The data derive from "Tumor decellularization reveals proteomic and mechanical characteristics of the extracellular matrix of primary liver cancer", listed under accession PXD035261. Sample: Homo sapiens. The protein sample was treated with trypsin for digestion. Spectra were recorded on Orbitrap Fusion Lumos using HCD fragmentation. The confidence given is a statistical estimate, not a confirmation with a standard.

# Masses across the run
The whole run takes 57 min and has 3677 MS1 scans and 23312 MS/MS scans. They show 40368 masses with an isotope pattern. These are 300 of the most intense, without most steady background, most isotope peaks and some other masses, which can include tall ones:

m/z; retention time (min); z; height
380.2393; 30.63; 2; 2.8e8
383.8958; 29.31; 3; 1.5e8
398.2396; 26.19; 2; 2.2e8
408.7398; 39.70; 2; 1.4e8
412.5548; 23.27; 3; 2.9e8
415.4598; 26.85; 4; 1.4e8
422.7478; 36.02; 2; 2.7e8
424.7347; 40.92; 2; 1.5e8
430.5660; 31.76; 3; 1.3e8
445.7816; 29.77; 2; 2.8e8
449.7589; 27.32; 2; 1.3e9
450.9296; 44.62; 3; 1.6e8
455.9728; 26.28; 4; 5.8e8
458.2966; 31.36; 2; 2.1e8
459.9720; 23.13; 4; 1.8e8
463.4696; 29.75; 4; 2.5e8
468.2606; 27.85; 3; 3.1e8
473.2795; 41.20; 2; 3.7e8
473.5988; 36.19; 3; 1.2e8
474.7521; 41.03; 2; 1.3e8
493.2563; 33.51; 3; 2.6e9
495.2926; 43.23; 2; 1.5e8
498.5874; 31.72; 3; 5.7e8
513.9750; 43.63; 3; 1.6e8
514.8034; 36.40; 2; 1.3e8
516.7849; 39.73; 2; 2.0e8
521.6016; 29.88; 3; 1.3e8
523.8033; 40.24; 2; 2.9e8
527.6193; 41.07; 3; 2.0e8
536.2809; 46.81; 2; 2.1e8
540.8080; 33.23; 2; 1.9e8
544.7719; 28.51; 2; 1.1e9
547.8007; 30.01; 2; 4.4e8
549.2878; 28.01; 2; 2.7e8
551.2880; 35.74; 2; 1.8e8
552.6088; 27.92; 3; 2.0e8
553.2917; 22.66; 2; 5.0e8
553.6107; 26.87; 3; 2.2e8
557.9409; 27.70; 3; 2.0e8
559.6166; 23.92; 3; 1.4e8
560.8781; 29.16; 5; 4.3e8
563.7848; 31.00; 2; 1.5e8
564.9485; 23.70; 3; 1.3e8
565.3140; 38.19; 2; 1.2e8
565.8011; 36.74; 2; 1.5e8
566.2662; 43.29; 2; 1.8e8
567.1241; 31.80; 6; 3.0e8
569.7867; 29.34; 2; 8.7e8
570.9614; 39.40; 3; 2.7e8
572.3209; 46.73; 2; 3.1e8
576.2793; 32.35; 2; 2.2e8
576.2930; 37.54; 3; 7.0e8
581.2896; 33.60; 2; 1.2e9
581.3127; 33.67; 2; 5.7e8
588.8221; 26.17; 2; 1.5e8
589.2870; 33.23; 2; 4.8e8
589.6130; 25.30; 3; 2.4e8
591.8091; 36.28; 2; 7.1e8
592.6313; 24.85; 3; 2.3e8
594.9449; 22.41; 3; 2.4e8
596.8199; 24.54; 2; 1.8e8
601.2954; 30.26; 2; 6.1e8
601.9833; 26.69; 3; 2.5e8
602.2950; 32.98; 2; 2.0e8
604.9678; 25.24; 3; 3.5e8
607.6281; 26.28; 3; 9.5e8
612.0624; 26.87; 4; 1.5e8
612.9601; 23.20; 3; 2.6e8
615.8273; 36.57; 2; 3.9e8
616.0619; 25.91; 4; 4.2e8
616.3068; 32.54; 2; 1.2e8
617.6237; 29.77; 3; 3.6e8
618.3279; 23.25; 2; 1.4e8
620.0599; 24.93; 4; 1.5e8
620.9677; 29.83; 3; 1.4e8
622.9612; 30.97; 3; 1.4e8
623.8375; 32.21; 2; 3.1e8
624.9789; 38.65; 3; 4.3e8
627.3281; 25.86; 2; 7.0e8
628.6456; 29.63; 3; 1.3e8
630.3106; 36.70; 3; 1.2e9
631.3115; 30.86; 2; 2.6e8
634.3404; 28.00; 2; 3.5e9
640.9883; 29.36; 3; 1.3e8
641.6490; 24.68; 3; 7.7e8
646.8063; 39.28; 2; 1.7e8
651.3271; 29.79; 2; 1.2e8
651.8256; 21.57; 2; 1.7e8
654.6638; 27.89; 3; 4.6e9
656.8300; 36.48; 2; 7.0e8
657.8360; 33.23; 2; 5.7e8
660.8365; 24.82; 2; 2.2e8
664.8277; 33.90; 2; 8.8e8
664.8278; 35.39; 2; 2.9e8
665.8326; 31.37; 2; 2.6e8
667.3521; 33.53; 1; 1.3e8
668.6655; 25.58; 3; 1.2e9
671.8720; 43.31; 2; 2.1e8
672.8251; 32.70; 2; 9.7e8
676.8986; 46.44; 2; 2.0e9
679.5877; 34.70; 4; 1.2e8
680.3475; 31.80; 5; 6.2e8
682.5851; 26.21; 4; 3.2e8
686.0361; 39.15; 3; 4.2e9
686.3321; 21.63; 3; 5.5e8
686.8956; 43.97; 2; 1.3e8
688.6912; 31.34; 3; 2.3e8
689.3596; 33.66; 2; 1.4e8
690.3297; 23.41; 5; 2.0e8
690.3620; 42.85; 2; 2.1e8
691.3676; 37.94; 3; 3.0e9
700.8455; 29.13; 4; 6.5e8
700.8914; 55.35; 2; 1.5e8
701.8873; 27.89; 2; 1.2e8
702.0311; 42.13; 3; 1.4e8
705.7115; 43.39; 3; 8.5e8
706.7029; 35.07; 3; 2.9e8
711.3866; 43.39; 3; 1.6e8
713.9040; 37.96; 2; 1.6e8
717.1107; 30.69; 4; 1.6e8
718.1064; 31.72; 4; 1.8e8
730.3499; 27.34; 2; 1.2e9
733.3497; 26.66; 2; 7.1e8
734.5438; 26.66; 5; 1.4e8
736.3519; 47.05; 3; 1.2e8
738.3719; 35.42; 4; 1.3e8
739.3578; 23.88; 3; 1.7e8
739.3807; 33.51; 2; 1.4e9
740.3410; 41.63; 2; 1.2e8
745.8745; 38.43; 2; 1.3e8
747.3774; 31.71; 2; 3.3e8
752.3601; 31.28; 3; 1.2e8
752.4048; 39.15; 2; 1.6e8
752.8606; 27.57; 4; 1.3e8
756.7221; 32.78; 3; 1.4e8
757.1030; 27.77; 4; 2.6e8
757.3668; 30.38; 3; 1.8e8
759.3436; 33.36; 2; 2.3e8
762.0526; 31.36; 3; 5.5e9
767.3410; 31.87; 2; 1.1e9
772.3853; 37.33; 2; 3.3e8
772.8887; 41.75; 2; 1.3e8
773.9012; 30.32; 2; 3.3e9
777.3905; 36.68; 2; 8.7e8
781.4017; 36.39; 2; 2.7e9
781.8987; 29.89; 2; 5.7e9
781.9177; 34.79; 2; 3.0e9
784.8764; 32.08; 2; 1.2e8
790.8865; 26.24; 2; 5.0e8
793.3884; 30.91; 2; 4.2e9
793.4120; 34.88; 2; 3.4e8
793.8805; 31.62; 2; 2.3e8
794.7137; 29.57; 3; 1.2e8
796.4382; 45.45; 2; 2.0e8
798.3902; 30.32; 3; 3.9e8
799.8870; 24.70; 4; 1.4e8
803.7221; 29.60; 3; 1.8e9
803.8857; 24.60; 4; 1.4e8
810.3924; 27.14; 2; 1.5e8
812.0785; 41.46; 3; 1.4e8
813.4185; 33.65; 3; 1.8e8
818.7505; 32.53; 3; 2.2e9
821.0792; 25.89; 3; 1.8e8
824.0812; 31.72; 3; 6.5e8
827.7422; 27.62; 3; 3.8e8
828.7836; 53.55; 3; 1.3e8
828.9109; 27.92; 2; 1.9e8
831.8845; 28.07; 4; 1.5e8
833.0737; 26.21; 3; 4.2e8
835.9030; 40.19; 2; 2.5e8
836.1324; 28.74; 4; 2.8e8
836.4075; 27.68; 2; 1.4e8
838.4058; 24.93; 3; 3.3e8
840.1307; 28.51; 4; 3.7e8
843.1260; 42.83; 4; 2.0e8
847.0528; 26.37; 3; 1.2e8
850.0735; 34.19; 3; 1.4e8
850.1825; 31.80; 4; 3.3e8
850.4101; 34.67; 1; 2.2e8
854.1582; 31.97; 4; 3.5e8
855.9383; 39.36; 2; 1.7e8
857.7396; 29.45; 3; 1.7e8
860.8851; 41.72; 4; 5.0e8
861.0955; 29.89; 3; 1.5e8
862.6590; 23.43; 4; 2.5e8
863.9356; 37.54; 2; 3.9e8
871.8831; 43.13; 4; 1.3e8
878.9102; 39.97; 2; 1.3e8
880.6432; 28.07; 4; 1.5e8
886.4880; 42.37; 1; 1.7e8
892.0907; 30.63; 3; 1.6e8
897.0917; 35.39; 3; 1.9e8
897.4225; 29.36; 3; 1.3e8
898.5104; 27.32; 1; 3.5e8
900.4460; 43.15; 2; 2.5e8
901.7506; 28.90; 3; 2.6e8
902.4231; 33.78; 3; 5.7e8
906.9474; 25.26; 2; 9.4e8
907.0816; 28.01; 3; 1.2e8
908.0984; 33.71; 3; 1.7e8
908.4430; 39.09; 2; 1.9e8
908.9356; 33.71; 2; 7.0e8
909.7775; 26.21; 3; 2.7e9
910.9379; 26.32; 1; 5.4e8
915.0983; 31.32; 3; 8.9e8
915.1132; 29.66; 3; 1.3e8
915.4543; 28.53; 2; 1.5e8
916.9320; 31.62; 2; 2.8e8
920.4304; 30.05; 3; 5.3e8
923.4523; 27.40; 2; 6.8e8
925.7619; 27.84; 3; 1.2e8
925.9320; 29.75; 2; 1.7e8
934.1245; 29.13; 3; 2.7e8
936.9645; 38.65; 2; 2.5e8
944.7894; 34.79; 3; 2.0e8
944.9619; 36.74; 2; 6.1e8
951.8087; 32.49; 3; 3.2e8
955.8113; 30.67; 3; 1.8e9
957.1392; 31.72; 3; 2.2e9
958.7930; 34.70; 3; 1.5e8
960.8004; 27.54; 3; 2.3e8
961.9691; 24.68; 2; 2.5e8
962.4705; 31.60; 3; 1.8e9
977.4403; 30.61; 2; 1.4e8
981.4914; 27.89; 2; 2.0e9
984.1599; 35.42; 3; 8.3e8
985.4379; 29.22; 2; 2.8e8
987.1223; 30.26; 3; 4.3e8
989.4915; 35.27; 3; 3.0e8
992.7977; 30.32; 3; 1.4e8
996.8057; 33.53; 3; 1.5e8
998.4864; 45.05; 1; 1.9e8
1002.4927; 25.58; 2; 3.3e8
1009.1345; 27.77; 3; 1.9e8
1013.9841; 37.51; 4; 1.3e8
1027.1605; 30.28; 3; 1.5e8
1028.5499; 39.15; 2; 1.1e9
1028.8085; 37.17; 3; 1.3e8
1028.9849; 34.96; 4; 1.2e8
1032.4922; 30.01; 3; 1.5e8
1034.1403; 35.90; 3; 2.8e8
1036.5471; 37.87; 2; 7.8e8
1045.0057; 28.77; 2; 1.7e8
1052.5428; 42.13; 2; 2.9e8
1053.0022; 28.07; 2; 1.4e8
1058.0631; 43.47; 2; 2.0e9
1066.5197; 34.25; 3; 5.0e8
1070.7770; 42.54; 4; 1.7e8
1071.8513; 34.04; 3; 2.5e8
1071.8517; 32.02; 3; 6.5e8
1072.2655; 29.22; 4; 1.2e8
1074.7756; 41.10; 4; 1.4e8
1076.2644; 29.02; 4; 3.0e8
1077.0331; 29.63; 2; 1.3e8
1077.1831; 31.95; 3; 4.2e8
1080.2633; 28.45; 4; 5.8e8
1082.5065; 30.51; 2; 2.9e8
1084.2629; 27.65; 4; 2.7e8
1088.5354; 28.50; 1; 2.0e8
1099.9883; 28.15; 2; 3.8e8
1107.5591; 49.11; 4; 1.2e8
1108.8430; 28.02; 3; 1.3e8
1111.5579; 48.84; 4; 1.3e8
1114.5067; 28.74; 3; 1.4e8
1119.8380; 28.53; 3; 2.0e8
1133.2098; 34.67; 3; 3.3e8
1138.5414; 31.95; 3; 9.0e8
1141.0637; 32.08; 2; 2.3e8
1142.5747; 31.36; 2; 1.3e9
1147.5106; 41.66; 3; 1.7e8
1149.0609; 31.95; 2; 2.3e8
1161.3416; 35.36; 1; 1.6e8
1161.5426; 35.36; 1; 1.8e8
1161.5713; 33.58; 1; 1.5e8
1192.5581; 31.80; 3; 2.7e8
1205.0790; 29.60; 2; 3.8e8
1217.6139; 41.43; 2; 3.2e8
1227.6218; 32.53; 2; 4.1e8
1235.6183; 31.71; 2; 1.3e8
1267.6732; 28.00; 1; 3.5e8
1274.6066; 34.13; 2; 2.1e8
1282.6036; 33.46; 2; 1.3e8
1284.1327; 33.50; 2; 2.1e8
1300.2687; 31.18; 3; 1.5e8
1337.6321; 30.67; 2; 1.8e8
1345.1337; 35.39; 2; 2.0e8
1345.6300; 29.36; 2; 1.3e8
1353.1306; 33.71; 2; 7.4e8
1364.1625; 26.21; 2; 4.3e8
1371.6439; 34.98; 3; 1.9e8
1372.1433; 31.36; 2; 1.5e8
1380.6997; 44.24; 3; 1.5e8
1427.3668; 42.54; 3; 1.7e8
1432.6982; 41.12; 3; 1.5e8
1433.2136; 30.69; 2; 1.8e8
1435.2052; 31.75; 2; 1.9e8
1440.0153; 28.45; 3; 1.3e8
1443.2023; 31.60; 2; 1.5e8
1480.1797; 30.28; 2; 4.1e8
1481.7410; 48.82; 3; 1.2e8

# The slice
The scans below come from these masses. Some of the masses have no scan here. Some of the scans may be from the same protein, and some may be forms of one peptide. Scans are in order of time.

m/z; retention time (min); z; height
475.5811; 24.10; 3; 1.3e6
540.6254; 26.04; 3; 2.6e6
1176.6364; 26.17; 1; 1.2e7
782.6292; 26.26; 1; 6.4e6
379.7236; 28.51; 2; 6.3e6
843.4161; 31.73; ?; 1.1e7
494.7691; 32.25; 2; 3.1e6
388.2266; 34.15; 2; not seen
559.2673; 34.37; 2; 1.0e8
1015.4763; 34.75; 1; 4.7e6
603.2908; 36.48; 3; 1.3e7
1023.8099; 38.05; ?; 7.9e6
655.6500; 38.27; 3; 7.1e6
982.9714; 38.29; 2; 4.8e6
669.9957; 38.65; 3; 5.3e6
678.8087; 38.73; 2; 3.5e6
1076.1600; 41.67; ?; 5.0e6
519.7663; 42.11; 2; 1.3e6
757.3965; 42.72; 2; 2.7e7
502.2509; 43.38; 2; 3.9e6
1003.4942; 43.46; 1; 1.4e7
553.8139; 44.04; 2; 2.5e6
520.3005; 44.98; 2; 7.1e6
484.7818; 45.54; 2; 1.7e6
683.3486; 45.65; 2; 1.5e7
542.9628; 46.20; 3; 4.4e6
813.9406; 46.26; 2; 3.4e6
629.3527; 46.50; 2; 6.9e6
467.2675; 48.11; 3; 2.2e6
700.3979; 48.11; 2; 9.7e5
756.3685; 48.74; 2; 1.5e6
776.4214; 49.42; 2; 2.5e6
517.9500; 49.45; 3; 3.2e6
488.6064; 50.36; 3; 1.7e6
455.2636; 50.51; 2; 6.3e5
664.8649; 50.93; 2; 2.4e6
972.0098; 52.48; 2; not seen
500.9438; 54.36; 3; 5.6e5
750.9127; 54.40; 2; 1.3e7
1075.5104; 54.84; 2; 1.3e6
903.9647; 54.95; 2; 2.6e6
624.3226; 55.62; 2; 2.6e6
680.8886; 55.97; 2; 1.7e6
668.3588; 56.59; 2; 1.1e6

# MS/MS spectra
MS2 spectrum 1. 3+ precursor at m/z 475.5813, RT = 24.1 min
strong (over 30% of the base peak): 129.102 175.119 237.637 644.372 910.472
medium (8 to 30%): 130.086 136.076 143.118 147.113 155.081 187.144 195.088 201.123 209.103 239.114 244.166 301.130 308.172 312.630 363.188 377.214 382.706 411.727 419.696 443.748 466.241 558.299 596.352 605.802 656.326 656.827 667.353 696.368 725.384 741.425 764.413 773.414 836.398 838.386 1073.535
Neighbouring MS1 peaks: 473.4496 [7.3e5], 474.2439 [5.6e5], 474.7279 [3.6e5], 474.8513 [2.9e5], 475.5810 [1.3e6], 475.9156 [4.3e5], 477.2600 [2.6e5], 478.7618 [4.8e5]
What each peak is:
  136.076 imm Y
  175.119 y1+
  187.144 a2+
  237.637 y4++
  377.214 y3+
  419.696 b7++
  605.802 y10++
  644.372 y6+
  656.326 y11++
  656.827 y11++ 13C
  773.414 y7+
  838.386 b7+
  910.472 y8+
  1073.535 y9+
Peptide call: LTHYHEGLPTTR [99%]

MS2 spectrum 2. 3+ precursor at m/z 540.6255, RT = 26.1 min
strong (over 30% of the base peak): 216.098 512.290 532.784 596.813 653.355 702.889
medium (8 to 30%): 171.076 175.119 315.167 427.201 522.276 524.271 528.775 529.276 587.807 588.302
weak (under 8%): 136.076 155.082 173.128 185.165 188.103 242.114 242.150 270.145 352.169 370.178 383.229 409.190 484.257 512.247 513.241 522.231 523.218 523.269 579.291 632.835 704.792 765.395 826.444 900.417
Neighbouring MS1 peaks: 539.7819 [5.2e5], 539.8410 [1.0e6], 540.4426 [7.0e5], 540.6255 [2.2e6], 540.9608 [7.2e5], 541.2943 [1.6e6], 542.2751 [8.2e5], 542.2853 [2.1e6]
What each peak is:
  175.119 y1+
  188.103 a2+
  216.098 b2+
  242.150 int(LQ)
  315.167 b3+
  484.257 y8++
  512.247 y4-NH3+
  524.271 y9-NH3++
  529.276 y4+
  532.784 y9++
  587.807 y10-H2O++
  588.302 y10-NH3++
  596.813 y10++
  702.889 y12++
Peptide call: TNVLQPPANRPQER [99%]

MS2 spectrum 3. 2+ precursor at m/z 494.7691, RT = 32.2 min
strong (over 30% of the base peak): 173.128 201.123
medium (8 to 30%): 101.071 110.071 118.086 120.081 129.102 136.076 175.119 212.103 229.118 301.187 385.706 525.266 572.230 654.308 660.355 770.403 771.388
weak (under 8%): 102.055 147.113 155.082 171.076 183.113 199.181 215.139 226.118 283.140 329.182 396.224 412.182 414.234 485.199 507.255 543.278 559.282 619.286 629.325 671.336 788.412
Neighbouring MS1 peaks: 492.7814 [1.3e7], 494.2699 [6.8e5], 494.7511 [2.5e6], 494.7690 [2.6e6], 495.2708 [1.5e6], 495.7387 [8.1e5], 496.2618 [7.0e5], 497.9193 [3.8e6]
What each peak is:
  101.071 imm Q
  102.055 imm E
  118.086 y1+
  173.128 a2+
  183.113 b2-H2O+
  201.123 b2+
  229.118 y2-H2O+
  301.187 a3+
  329.182 b3+
  385.706 y7-H2O++
  414.234 int(GDKL)
  629.325 b6+
  660.355 y6+
  770.403 y7-H2O+
  771.388 y7-NH3+
  788.412 y7+
Peptide call: SLQGDKLEV [98%]

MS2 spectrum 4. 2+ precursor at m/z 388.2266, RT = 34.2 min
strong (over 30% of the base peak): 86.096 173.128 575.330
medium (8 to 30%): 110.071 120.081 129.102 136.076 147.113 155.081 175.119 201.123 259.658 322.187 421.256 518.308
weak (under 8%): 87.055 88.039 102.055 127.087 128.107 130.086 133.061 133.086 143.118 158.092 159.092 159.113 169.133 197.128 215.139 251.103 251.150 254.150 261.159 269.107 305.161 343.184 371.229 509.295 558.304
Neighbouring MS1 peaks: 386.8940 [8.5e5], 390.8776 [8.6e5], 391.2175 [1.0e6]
What each peak is:
  86.096 imm L/I
  120.081 imm F
  127.087 int(GP-CO)
  155.081 int(GP)
  158.092 y1-NH3+
  169.133 int(PV-CO)
  173.128 a2+
  175.119 y1+
  197.128 int(PV)
  201.123 b2+
  254.150 int(GPV)
  259.658 y4++
  305.161 y2-NH3+
  322.187 y2+
  421.256 y3+
  518.308 y4+
  558.304 y5-NH3+
  575.330 y5+
Peptide call: SIGPVFR [99%]

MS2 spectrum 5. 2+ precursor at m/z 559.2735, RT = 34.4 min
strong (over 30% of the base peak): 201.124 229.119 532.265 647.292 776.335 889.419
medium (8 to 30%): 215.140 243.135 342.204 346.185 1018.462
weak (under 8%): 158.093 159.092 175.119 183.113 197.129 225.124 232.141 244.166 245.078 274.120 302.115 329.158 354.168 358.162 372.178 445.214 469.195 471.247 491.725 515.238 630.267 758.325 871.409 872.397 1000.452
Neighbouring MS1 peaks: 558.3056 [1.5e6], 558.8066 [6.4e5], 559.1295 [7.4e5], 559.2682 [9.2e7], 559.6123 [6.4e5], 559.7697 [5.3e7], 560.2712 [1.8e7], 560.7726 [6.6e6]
What each peak is:
  201.124 a2+
  229.119 b2+
  358.162 b3+
  372.178 y6-NH3++
  445.214 y7++
  515.238 y4-NH3+
  532.265 y4+
  871.409 y7-H2O+
  872.397 y7-NH3+
  889.419 y7+
  1000.452 y8-H2O+
  1018.462 y8+
Peptide call: VEEDIQQQ[Deamidated]K [40%] / VEEDIQQ[Deamidated]QK [35%] / VEEDIQ[Deamidated]QQK [10%] / VEEIDQ[Deamidated]QQK [10%]

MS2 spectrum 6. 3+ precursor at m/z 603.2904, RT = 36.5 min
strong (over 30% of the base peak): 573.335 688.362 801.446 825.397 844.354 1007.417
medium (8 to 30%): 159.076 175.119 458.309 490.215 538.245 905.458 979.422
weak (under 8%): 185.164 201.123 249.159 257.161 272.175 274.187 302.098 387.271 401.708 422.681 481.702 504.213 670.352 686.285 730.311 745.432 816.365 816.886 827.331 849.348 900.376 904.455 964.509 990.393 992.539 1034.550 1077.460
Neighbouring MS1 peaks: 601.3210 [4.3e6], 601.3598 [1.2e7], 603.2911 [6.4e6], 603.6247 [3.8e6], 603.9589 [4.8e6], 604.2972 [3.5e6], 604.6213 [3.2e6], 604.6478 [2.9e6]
What each peak is:
  159.076 b2+
  175.119 y1+
  257.161 y2-NH3+
  274.187 y2+
  302.098 int(DEG)
  387.271 y3+
  422.681 b9++
  458.309 y4+
  504.213 b10++
  573.335 y5+
  670.352 y6-H2O+
  688.362 y6+
  730.311 b8+
  801.446 y7+
  816.365 a9+
  816.886 y15-NH3++
  825.397 y15++
  827.331 b9-NH3+
  844.354 b9+
  964.509 y8+
  979.422 a10+
  990.393 b10-NH3+
  1007.417 b10+
Peptide call: SAGGRDEGNYLDDALVR [99%]

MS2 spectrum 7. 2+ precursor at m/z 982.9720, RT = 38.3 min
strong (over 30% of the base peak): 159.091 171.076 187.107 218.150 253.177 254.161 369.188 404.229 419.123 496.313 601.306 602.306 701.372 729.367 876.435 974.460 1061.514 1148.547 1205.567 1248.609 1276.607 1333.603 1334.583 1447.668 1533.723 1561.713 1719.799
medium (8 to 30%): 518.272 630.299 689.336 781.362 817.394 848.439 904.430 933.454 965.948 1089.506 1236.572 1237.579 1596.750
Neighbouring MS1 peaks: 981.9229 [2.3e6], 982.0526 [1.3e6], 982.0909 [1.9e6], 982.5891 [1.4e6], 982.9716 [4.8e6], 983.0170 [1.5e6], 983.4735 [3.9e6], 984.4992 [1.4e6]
What each peak is:
  159.091 imm W
  218.150 y2+
  254.161 b2+
  369.188 b3+
  404.229 y3+
  518.272 y4+
  602.306 a5+
  630.299 b5+
  689.336 y6+
  701.372 a6+
  729.367 b6+
  781.362 b15++
  817.394 y8+
  848.439 a7+
  876.435 b7+
  904.430 y9+
  933.454 b8+
  974.460 prec-NH3++
  1061.514 b9+
  1089.506 y11+
  1148.547 b10+
  1205.567 b11+
  1236.572 y12+
  1237.579 y12+ 13C
  1248.609 a12+
  1276.607 b12+
  1447.668 b14+
  1533.723 a15+
  1561.713 b15+
  1596.750 y15+
Peptide call: RPDNFVFGQSGAGNNWAK [99%]

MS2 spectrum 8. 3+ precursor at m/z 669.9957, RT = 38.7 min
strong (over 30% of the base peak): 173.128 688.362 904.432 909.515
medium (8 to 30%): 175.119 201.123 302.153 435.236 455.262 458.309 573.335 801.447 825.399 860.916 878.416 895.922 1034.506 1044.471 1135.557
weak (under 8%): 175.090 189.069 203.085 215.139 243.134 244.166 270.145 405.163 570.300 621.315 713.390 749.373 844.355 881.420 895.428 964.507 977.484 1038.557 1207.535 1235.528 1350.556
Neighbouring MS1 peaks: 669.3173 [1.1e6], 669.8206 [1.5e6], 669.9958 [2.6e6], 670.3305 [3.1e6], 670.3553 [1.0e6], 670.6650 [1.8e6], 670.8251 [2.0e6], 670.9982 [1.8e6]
Compared with scan 6, the neutral mass is about 200.12 Da heavier. The peaks in common include scan 6's y1+, y4+, y5+, y6+, y7+, y8+ and y15++. Shifted by that mass: that scan's b9+ to 1044.471 (b11+ here), b10+ to 1207.535 (b12+ here).
What each peak is:
  173.128 a2+
  175.119 y1+
  201.123 b2+
  270.145 b3-H2O+
  458.309 y4+
  573.335 y5+
  688.362 y6+
  801.447 y7+
  825.399 y15++
  860.916 y16++
  895.428 y17-H2O++
  895.922 y17-NH3++
  904.432 y17++
  964.507 y8+
  1044.471 b11+
  1207.535 b12+
Peptide call: SLSAGGRDEGNYLDDALVR [99%]

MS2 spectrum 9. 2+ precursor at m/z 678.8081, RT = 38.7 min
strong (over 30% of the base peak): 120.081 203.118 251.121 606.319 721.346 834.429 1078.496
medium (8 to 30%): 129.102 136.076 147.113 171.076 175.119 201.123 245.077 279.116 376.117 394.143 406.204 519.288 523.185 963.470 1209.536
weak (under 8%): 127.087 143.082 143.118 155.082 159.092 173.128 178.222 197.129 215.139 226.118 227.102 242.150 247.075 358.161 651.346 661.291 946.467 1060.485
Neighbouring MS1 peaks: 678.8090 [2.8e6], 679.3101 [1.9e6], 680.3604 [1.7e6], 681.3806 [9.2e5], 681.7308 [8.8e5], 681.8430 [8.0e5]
What each peak is:
  120.081 imm F
  173.128 int(SI-CO)
  175.119 y1+
  201.123 int(SI)
  245.077 int(DE)
  247.075 int(MD)
  251.121 a2+
  279.116 b2+
  358.161 int(DEI)
  376.117 int(MDE)
  394.143 b3+
  406.204 y4+
  519.288 y5+
  523.185 b4+
  606.319 y6+
  721.346 y7+
  834.429 y8+
  963.470 y9+
  1060.485 y10-H2O+
  1078.496 y10+
  1209.536 y11+
Peptide call: FMDEIDSIGSSR [99%]

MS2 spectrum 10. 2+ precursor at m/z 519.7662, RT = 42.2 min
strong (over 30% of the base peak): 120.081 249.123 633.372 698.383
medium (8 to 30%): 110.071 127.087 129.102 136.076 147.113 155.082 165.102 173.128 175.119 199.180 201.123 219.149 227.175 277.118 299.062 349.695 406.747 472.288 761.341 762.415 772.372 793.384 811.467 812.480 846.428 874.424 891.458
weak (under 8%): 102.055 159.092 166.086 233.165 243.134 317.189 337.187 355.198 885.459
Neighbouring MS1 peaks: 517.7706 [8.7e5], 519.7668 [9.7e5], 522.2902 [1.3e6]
What each peak is:
  102.055 imm E
  120.081 imm F
  175.119 y1+
  249.123 a2+
  277.118 b2+
  317.189 y5++
  633.372 y5+
  762.415 y6+
  874.424 y7-NH3+
  891.458 y7+
Peptide call: FEEPFTIR [98%]

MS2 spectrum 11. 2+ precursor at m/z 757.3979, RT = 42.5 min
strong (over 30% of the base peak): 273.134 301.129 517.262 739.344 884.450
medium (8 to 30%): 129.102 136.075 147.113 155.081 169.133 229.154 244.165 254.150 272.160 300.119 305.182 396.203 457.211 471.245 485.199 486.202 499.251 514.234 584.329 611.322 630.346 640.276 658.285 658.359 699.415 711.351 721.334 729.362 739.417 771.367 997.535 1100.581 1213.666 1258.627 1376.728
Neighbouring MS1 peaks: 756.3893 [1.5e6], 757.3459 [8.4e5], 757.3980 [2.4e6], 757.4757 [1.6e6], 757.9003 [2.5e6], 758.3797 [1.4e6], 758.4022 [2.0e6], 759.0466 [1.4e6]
What each peak is:
  129.102 y1-H2O+
  136.075 imm Y
  147.113 y1+
  273.134 a2+
  300.119 int(PDS)
  301.129 b2+
  305.182 y3+
  396.203 b3-H2O+
  471.245 int(IDEL)
  499.251 y5-H2O+
  517.262 y5+
  630.346 y6+
  640.276 b5-H2O+
  658.285 b5+
  771.367 b6+
  884.450 b7+
  997.535 b8+
  1100.581 y10+
  1213.666 y11+
  1376.728 y12+
Peptide call: HYIDELLIPDSAK [99%]

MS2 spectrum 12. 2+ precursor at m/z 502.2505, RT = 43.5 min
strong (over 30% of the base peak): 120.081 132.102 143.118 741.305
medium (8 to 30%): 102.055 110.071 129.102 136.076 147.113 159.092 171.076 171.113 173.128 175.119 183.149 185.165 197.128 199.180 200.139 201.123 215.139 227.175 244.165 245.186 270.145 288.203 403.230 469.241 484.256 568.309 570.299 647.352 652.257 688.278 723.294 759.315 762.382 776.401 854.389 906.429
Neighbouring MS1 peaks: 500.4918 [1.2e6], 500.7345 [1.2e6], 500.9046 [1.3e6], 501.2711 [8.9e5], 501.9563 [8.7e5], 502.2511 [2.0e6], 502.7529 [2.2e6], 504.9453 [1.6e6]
What each peak is:
  102.055 imm E
  132.102 y1+
  143.118 a2+
  171.113 b2+
  200.139 a3+
  227.175 y2-H2O+
  245.186 y2+
  688.278 b7+
  741.305 b8-H2O+
  759.315 b8+
  854.389 b9-H2O+
Peptide call: GLGTDEDAII [85%]

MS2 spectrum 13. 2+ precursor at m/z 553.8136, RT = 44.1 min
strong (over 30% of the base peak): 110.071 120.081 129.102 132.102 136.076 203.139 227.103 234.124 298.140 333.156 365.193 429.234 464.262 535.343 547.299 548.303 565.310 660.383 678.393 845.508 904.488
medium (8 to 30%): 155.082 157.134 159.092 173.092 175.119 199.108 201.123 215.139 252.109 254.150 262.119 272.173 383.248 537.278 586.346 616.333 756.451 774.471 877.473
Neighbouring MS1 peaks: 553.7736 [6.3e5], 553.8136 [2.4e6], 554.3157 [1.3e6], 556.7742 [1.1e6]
What each peak is:
  110.071 imm H
  132.102 y1+
  203.139 y2+
  252.109 b2+
  298.140 int(PEA)
  365.193 b3+
  429.234 y4+
  464.262 b4+
  547.299 b5-H2O+
  565.310 b5+
  660.383 b6-H2O+
  678.393 b6+
  904.488 b8+
Peptide call: NHLVTLPEAI [99%]

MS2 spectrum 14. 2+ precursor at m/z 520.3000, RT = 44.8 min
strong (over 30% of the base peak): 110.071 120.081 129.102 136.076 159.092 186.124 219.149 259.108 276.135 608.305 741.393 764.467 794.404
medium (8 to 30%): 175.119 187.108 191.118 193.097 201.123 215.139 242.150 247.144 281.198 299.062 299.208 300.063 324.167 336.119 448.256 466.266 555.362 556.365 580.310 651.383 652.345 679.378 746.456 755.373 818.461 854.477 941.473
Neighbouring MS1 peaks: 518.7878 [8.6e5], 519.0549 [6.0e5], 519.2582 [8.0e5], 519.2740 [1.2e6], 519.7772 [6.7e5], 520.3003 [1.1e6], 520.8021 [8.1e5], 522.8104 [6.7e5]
What each peak is:
  159.092 imm W
  186.124 b2+
  276.135 y2+
  281.198 b3-H2O+
  299.208 b3+
  466.266 int(PGPTL)
  651.383 b7+
  652.345 int(PGPTLW)
  741.393 y7+
  746.456 b8-H2O+
  764.467 b8+
  854.477 y8+
Peptide call: GKLPGPTLWA [80%]

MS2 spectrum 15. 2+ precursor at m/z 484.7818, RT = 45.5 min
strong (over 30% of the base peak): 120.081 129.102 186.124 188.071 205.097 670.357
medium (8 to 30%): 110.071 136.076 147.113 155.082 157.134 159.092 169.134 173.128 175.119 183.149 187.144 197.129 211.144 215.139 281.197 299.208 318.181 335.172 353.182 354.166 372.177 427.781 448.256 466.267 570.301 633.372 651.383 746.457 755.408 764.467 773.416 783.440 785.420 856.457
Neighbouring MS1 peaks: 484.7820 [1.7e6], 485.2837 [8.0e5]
What each peak is:
  159.092 imm W
  186.124 b2+
  205.097 y1+
  281.197 b3-H2O+
  299.208 b3+
  318.181 y2+
  353.182 int(PGPT)
  466.267 int(PGPTL)
  633.372 b7-H2O+
  651.383 b7+
  670.357 y6+
  746.457 b8-H2O+
  764.467 b8+
  783.440 y7+
Peptide call: GKLPGPTLW [95%]

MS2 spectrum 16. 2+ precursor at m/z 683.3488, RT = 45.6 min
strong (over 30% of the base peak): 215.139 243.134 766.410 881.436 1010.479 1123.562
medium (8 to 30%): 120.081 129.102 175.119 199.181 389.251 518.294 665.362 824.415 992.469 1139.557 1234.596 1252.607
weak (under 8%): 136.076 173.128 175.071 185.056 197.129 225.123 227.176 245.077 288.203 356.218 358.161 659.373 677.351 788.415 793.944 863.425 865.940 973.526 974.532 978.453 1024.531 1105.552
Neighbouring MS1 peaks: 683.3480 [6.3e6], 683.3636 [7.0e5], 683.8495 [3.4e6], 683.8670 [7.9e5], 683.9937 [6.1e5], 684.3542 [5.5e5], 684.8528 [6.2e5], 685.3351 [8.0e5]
What each peak is:
  120.081 imm F
  175.119 y1+
  215.139 a2+
  225.123 b2-H2O+
  243.134 b2+
  245.077 int(ED)
  288.203 y2+
  356.218 b3+
  358.161 int(IED)
  389.251 y3+
  518.294 y4+
  665.362 y5+
  766.410 y6+
  863.425 y7-H2O+
  881.436 y7+
  992.469 y8-H2O+
  1010.479 y8+
  1105.552 y9-H2O+
  1123.562 y9+
  1234.596 y10-H2O+
  1252.607 y10+
Peptide call: IEIEDTFETLR [99%]

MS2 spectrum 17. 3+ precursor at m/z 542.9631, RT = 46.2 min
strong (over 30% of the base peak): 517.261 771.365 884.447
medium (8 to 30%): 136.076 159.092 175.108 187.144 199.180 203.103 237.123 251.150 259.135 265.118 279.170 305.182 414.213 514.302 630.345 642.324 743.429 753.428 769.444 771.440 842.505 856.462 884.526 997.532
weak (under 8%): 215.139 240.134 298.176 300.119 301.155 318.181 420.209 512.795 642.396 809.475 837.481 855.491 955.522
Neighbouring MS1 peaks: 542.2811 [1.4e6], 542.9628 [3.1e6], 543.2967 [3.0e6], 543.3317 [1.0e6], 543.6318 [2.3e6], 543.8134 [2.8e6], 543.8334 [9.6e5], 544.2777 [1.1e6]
Compared with scan 11, the neutral mass is about 113.09 Da heavier. The peaks in common include that scan's y3+, y5+ and y6+. Shifted by that mass: scan 11's b2+ to 414.213 (b3+ here), b5+ to 771.365 (b6+ here), b6+ to 884.447 (b7+ here), b7+ to 997.532 (b8+ here).
What each peak is:
  136.076 imm Y
  251.150 b2+
  259.135 y5++
  300.119 int(PDS)
  305.182 y3+
  414.213 b3+
  420.209 y4+
  517.261 y5+
  630.345 y6+
  642.324 b5+
  743.429 y7+
  771.365 b6+
  884.447 b7+
  997.532 b8+
Peptide call: IHYIDELLIPDSAK [99%]

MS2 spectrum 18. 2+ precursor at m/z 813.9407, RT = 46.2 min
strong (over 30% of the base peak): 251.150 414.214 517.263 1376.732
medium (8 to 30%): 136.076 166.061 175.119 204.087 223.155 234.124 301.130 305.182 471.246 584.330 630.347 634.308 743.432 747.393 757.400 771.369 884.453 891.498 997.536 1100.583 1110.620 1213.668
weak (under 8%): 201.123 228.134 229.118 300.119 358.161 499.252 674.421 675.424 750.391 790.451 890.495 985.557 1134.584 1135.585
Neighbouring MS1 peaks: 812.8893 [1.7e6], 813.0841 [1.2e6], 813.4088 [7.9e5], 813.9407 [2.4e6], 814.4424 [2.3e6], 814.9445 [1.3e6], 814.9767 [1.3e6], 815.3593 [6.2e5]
The same neutral mass as scan 17, in a different charge state and at about the same time. Shared peaks include that scan's b3+, b6+, b7+, b8+, y3+, y5+, y6+ and y7+.
What each peak is:
  136.076 imm Y
  201.123 y2-NH3+
  223.155 a2+
  229.118 int(ID)
  251.150 b2+
  300.119 int(PDS)
  301.130 int(HY)
  305.182 y3+
  358.161 int(IDE)
  414.214 b3+
  471.246 int(IDEL)
  499.252 y5-H2O+
  517.263 y5+
  630.347 y6+
  743.432 y7+
  757.400 y13++
  771.369 b6+
  884.453 b7+
  985.557 y9+
  997.536 b8+
  1100.583 y10+
  1110.620 b9+
  1213.668 y11+
  1376.732 y12+
Peptide call: IHYIDELLIPDSAK [99%]

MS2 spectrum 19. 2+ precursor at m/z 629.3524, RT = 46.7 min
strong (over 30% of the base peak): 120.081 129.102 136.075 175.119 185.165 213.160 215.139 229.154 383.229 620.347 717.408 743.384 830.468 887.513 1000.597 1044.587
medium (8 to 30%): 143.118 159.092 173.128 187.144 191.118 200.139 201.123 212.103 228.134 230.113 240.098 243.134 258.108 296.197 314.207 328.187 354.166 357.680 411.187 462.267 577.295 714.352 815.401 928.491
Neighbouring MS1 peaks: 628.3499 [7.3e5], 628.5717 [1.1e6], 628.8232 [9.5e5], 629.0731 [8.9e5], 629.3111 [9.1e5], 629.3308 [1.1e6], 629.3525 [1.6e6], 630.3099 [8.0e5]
What each peak is:
  175.119 y1+
  228.134 int(GLG)
  230.113 a2+
  240.098 b2-H2O+
  258.108 b2+
  354.166 b3-NH3+
  411.187 b4-NH3+
  620.347 prec-H2O++
  717.408 y6+
  887.513 y8+
  1000.597 y9+
Peptide call: QELGLGC[Carbamidomethyl]VLIR [85%]

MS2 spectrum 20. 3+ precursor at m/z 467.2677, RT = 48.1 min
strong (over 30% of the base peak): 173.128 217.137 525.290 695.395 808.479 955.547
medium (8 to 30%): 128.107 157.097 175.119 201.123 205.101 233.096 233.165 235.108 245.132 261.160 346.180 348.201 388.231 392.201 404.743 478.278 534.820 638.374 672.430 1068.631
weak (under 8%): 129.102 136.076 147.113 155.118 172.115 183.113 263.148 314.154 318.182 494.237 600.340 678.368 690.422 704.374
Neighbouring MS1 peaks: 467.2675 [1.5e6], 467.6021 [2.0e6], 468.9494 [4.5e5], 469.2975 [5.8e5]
What each peak is:
  173.128 a2+
  175.119 y1+
  183.113 b2-H2O+
  201.123 b2+
  205.101 int(TM-CO)
  217.137 int(ML-CO)
  233.096 int(TM)
  233.165 int(LF-CO)
  245.132 int(ML)
  261.160 int(LF)
  263.148 y4++
  314.154 b3-H2O+
  318.182 int(FLG)
  346.180 int(TML)
  348.201 y6++
  388.231 y3+
  392.201 int(MLF)
  404.743 y7++
  478.278 y8++
  525.290 y4+
  534.820 y9++
  600.340 y10++
  638.374 y5+
  678.368 y6-NH3+
  695.395 y6+
  808.479 y7+
  955.547 y8+
  1068.631 y9+
Peptide call: VTMLFLGLHNVR [99%]

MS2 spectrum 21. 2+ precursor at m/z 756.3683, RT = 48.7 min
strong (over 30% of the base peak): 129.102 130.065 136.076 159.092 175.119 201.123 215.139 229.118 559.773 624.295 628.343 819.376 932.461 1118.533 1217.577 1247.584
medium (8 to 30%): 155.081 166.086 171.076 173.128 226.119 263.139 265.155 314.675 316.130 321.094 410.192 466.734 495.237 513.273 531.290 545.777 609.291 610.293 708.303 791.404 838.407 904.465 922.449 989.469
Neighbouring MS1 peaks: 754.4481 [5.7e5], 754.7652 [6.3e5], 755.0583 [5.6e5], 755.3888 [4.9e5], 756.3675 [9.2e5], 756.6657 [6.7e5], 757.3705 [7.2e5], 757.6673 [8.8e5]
What each peak is:
  159.092 imm W
  166.086 y1+
  265.155 y2+
  410.192 b7++
  466.734 b8++
  559.773 b9++
  624.295 b10++
  819.376 b7+
  904.465 a8+
  932.461 b8+
  1118.533 b9+
  1247.584 b10+
Peptide call: TTHLHNDLWEVF [80%]

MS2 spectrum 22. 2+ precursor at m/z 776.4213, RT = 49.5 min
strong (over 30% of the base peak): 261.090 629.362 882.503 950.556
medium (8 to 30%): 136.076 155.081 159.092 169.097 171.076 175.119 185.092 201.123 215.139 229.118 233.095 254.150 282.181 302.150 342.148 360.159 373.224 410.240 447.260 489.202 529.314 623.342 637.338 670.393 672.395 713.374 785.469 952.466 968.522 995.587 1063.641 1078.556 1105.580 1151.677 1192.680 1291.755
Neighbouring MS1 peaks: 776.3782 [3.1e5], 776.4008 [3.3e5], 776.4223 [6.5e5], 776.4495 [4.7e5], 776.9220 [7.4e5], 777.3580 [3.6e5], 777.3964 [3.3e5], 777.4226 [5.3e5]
What each peak is:
  169.097 int(PA)
  201.123 int(VE-CO)
  229.118 int(VE)
  233.095 a2+
  261.090 b2+
  282.181 int(PAL)
  342.148 b3-H2O+
  360.159 b3+
  447.260 y4+
  489.202 b4+
  637.338 b11++
  672.395 int(PLRHPA)
  950.556 y8+
  968.522 b8+
  1063.641 y9+
  1105.580 b9+
  1192.680 y10+
  1291.755 y11+
Peptide call: EMVELPLRHPALF [99%]

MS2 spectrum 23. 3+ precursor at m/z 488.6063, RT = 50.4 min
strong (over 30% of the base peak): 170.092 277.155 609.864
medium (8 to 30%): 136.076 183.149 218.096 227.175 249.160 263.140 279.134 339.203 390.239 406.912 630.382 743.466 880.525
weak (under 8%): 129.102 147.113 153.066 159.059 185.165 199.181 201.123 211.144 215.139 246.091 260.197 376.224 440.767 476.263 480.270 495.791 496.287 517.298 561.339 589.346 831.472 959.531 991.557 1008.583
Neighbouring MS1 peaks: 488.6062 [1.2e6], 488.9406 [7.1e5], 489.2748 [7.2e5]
What each peak is:
  129.102 y1-H2O+
  147.113 y1+
  218.096 a2+
  246.091 b2+
  260.197 y2+
  339.203 int(PLQ)
  406.912 y10+++
  440.767 y7++
  476.263 int(PLQH)
  495.791 y8-H2O++
  496.287 y8-NH3++
  517.298 y4+
  561.339 y9++
  589.346 int(PLQHL)
  609.864 y10++
  630.382 y5+
  743.466 y6+
  880.525 y7+
  991.557 y8-NH3+
  1008.583 y8+
Peptide call: NMPLQHLLEQIK [99%]

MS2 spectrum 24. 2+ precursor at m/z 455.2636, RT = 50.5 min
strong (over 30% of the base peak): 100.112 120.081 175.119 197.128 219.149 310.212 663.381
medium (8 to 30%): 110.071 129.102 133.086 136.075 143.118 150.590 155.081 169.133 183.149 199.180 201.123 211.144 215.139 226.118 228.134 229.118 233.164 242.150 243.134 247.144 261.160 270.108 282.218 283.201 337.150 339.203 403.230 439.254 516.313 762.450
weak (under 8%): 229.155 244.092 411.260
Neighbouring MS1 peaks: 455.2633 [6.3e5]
What each peak is:
  120.081 imm F
  175.119 y1+
  219.149 a2+
  247.144 b2+
  403.230 y3+
  516.313 y4+
  663.381 y5+
  762.450 y6+
Peptide call: FVFLLDR [98%]

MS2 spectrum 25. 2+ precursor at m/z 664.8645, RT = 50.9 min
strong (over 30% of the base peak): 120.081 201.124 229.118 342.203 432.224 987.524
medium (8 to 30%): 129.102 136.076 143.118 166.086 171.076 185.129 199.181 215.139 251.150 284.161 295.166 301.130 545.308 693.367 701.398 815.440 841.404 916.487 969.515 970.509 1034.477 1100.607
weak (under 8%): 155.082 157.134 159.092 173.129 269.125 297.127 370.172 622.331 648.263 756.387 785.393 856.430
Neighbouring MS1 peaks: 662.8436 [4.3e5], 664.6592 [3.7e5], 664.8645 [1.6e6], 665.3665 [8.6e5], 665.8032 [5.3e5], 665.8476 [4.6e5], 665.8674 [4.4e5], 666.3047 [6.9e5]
What each peak is:
  136.076 imm Y
  157.134 int(LA-CO)
  185.129 int(LA)
  201.124 a2+
  229.118 b2+
  251.150 int(IH)
  295.166 y2+
  301.130 int(HY)
  342.203 b3+
  432.224 y3+
  545.308 y4+
  701.398 y6+
  815.440 y7+
  916.487 y8+
  969.515 y9-H2O+
  987.524 y9+
  1100.607 y10+
Peptide call: DILATNGVIHYI [99%]

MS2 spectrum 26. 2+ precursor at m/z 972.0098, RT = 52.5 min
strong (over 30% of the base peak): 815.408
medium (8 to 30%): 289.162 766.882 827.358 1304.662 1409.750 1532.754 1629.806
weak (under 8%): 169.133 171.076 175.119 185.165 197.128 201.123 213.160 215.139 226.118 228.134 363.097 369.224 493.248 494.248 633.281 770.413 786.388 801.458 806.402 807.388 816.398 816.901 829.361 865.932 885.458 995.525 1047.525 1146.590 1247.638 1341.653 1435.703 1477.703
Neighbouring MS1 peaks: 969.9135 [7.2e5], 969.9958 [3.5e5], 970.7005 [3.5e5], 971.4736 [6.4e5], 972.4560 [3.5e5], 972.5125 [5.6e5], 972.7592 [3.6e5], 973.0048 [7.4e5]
What each peak is:
  175.119 y1+
  185.165 a2+
  197.128 int(LT-H2O)
  201.123 int(TV)
  213.160 b2+
  215.139 int(LT)
  289.162 y2+
  766.882 y14++
  770.413 b15++
  801.458 y7+
  806.402 y15-H2O++
  815.408 y15++
  865.932 y16++
  1047.525 y9+
  1146.590 y10+
  1247.638 y11+
  1304.662 y12+
  1435.703 y13+
  1532.754 y14+
  1629.806 y15+
Peptide call: VLTPPMGTVMDVLKGDNR [99%]

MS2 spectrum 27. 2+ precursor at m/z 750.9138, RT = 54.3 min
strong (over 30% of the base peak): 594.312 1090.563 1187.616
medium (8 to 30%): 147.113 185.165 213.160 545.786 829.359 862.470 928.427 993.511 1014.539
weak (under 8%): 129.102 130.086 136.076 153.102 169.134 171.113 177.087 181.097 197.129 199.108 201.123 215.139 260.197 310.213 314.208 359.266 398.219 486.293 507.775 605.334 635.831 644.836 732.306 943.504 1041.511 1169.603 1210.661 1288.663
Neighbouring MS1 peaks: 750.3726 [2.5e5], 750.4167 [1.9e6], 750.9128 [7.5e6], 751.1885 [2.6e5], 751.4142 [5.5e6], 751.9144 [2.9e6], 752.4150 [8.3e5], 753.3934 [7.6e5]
Relative to scan 26, this peptide measures about 442.19 Da lighter. Shared peaks include scan 26's b2+. Moved by the same mass: scan 26's y7+ to 359.266 (y3+ here), y9+ to 605.334 (y5+ here), y12+ to 862.470 (y8+ here), y13+ to 993.511 (y9+ here), y14+ to 1090.563 (y10+ here).
What each peak is:
  129.102 y1-H2O+
  130.086 y1-NH3+
  147.113 y1+
  171.113 int(TP-CO)
  181.097 int(TP-H2O)
  185.165 a2+
  197.129 int(LT-H2O)
  199.108 int(TP)
  201.123 int(TV)
  213.160 b2+
  215.139 int(LT)
  260.197 y2+
  314.208 b3+
  359.266 y3+
  545.786 y10++
  594.312 y11++
  605.334 y5+
  635.831 y12-H2O++
  644.836 y12++
  862.470 y8+
  993.511 y9+
  1090.563 y10+
  1169.603 y11-H2O+
  1187.616 y11+
  1288.663 y12+
Peptide call: VLTPPMGTVMDVLK [99%]

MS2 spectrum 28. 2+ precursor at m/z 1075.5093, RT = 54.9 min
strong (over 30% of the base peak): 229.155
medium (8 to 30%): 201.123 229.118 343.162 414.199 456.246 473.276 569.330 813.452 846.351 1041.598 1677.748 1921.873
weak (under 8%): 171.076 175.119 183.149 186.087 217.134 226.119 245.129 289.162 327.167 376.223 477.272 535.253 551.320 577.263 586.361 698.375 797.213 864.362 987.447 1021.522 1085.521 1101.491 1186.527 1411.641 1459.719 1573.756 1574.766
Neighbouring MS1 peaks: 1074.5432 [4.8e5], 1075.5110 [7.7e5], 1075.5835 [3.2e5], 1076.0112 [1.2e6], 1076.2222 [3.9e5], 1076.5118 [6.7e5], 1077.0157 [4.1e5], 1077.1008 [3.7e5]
What each peak is:
  186.087 int(NA)
  201.123 a2+
  217.134 int(PF-CO)
  229.118 b2+
  229.155 y2+
  245.129 int(PF)
  343.162 b3+
  376.223 y3+
  414.199 b4+
  456.246 int(PTEK)
  473.276 y4+
  569.330 int(PTEKL)
  577.263 b5+
  586.361 y5+
  1041.598 y9+
  1459.719 y12+
  1573.756 y13+
  1574.766 y13+ 13C
  1677.748 b14+
  1921.873 b16+
Peptide call: DINAYNC[Carbamidomethyl]EEPTEKLPFPI [99%]

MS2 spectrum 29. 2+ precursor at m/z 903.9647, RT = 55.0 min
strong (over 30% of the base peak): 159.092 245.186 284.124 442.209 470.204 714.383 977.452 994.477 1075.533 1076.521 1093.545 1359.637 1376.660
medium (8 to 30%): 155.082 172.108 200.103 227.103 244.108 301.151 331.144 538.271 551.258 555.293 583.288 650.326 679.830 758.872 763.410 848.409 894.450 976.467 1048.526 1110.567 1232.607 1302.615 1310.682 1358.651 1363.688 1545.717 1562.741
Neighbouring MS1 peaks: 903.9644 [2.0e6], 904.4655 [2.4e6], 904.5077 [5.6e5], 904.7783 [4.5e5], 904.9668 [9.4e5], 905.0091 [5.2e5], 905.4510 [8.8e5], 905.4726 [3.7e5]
What each peak is:
  159.092 imm W
  172.108 a2+
  200.103 b2+
  227.103 int(PE)
  244.108 int(GW)
  245.186 y2+
  284.124 int(PEG)
  331.144 b3+
  470.204 int(PEGW)
  538.271 b10-H2O++
  583.288 int(PEGWL)
  679.830 b13-H2O++
  714.383 y6+
  848.409 b8-NH3+
  976.467 b9-H2O+
  977.452 b9-NH3+
  994.477 b9+
  1075.533 b10-H2O+
  1076.521 b10-NH3+
  1093.545 b10+
  1302.615 b12-NH3+
  1358.651 b13-H2O+
  1359.637 b13-NH3+
  1363.688 y12+
  1376.660 b13+
  1545.717 b14-NH3+
  1562.741 b14+
Peptide call: QAMLGQVHEVPEGWLI [90%]

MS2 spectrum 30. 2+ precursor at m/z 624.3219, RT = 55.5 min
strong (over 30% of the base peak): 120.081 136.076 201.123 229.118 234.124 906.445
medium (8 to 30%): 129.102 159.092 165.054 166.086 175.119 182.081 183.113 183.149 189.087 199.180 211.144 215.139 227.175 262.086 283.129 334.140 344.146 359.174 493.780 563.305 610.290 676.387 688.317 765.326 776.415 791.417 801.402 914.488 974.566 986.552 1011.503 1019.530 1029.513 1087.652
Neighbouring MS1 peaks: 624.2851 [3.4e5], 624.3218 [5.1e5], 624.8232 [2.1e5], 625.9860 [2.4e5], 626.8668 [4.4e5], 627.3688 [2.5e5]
What each peak is:
  201.123 a2+
  229.118 b2+
  344.146 int(IDD)
  563.305 y5+
  676.387 y6+
  791.417 y7+
  906.445 y8+
  1011.503 b9-H2O+
  1019.530 y9+
  1029.513 b9+
Peptide call: DLIDDLKSELS [99%]

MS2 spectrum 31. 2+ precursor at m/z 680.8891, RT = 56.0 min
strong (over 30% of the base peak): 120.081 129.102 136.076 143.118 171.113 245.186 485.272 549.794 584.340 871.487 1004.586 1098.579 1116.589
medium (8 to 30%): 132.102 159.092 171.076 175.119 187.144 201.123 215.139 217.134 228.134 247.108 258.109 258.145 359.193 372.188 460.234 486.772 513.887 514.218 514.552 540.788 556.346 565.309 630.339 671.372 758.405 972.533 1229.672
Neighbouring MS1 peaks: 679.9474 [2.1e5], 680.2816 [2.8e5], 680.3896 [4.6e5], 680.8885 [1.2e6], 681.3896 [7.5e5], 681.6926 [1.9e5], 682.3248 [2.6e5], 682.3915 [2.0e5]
What each peak is:
  132.102 y1+
  143.118 int(GL-CO)
  171.113 int(GL)
  187.144 int(LT-CO)
  201.123 int(SL)
  215.139 int(LT)
  245.186 y2+
  258.145 int(SGL)
  359.193 int(LTSG)
  372.188 b4+
  485.272 b5+
  486.772 b10++
  549.794 b12-H2O++
  556.346 a6+
  584.340 b6+
  671.372 b7+
  758.405 b8+
  871.487 b9+
  972.533 b10+
  1098.579 b12-H2O+
  1116.589 b12+
  1229.672 b13+
Peptide call: AGKDLVSSLTSGLL [99%]

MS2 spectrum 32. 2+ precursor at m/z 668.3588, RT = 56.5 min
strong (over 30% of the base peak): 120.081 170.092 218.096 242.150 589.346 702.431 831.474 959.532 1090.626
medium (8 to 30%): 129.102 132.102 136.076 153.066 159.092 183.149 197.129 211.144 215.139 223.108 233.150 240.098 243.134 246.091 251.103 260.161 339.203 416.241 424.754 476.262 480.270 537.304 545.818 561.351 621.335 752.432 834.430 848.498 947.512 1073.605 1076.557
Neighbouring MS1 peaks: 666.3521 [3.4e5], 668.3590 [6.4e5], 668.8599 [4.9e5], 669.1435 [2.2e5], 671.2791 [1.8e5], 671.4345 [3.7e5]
Compared with scan 23, the neutral mass is about 128.09 Da lighter. The peaks in common include that scan's b2+. Moved by the same mass, divided by the ion's charge: that scan's y2+ to 132.102 (y1+ here), y7+ to 752.432 (y6+ here), y10++ to 545.818 (y9++ here).
What each peak is:
  132.102 y1+
  218.096 a2+
  242.150 y2-H2O+
  243.134 y2-NH3+
  246.091 b2+
  260.161 y2+
  339.203 int(PLQ)
  476.262 int(PLQH)
  537.304 y9-NH3++
  545.818 y9++
  589.346 int(PLQHL)
  702.431 int(PLQHLL)
  752.432 y6+
  834.430 b7+
  947.512 b8+
  1073.605 y9-NH3+
  1076.557 b9+
  1090.626 y9+
Peptide call: NMPLQHLLEQI [99%]

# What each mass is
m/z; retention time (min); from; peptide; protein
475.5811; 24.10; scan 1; LTHYHEGLPTTR; PLOD1
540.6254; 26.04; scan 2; TNVLQPPANRPQER; TGFBI
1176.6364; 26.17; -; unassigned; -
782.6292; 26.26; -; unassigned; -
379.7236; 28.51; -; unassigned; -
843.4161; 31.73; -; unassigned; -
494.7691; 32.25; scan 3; SLQGDKLEV; TGFBI
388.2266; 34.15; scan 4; SIGPVFR; DARS1
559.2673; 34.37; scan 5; VEEDIQQQ[Deamidated]K (site uncertain); DSP
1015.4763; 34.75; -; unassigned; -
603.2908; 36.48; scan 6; SAGGRDEGNYLDDALVR; ANXA4
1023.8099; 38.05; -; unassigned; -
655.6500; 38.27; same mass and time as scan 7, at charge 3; RPDNFVFGQSGAGNNWAK; TUBB (or a close relative)
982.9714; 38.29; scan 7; RPDNFVFGQSGAGNNWAK; TUBB (or a close relative)
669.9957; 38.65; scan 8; SLSAGGRDEGNYLDDALVR; ANXA4
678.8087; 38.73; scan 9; FMDEIDSIGSSR; PSMC5
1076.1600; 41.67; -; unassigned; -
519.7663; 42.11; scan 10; FEEPFTIR; PFKM
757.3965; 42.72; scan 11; HYIDELLIPDSAK; TGFBI
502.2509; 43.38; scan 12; GLGTDEDAII; ANXA4
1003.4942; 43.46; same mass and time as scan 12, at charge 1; GLGTDEDAII; ANXA4
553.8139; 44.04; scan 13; NHLVTLPEAI; FLII
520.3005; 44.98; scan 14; GKLPGPTLWA (uncertain); APRT, if the peptide is right
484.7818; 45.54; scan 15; GKLPGPTLW; APRT
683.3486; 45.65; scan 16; IEIEDTFETLR; TGFBI
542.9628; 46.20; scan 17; IHYIDELLIPDSAK; TGFBI
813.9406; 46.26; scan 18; IHYIDELLIPDSAK; TGFBI
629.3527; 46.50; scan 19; QELGLGC[Carbamidomethyl]VLIR; APRT
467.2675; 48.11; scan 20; VTMLFLGLHNVR; DARS1
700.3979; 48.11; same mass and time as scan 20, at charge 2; VTMLFLGLHNVR; DARS1
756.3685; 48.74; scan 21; TTHLHNDLWEVF (uncertain); PLOD1, if the peptide is right
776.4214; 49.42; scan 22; EMVELPLRHPALF; VCP
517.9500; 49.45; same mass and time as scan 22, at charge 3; EMVELPLRHPALF; VCP
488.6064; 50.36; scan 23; NMPLQHLLEQIK; DSP
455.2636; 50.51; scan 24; FVFLLDR; FLII
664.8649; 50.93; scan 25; DILATNGVIHYI; TGFBI
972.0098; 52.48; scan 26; VLTPPMGTVMDVLKGDNR; TGFBI
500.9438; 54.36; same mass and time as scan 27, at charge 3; VLTPPMGTVMDVLK; TGFBI
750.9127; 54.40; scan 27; VLTPPMGTVMDVLK; TGFBI
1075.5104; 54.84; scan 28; DINAYNC[Carbamidomethyl]EEPTEKLPFPI; PRDX6
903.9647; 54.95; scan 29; QAMLGQVHEVPEGWLI; COL18A1
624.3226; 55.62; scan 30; DLIDDLKSELS; ANXA4
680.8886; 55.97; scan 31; AGKDLVSSLTSGLL; ACLY
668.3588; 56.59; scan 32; NMPLQHLLEQI; DSP

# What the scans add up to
- Scans 2, 3, 11, 16, 17, 18, 25, 26 and 27: 8 peptides of Transforming growth factor-beta-induced protein ig-h3 (TGFBI, Q15582). These scans cover residues 247-257, 356-377, 497-514, 591-599 and 629-642 of its 683 residues.
- Scans 4 and 20: 2 peptides of Aspartate--tRNA ligase, cytoplasmic (DARS1, P14868). These scans cover residues 267-273 and 476-487 of its 501 residues.
- Scans 5, 23 and 32: 3 peptides of Desmoplakin (DSP, P15924). These scans cover residues 408-419 and 1426-1434 of its 2871 residues.
- Scans 6, 8, 12 and 30: 4 peptides of Annexin A4 (ANXA4, P09525). These scans cover residues 29-38, 63-73 and 154-172 of its 319 residues.
- Scans 13 and 24: 2 peptides of Protein flightless-1 homolog (FLII, Q13045). These scans cover residues 350-359 and 646-652 of its 1269 residues.
- Scans 15 and 19: 2 peptides of Adenine phosphoribosyltransferase (APRT, P07741). These scans cover residues 77-87 and 90-98 of its 180 residues. Scan 14 may belong here too.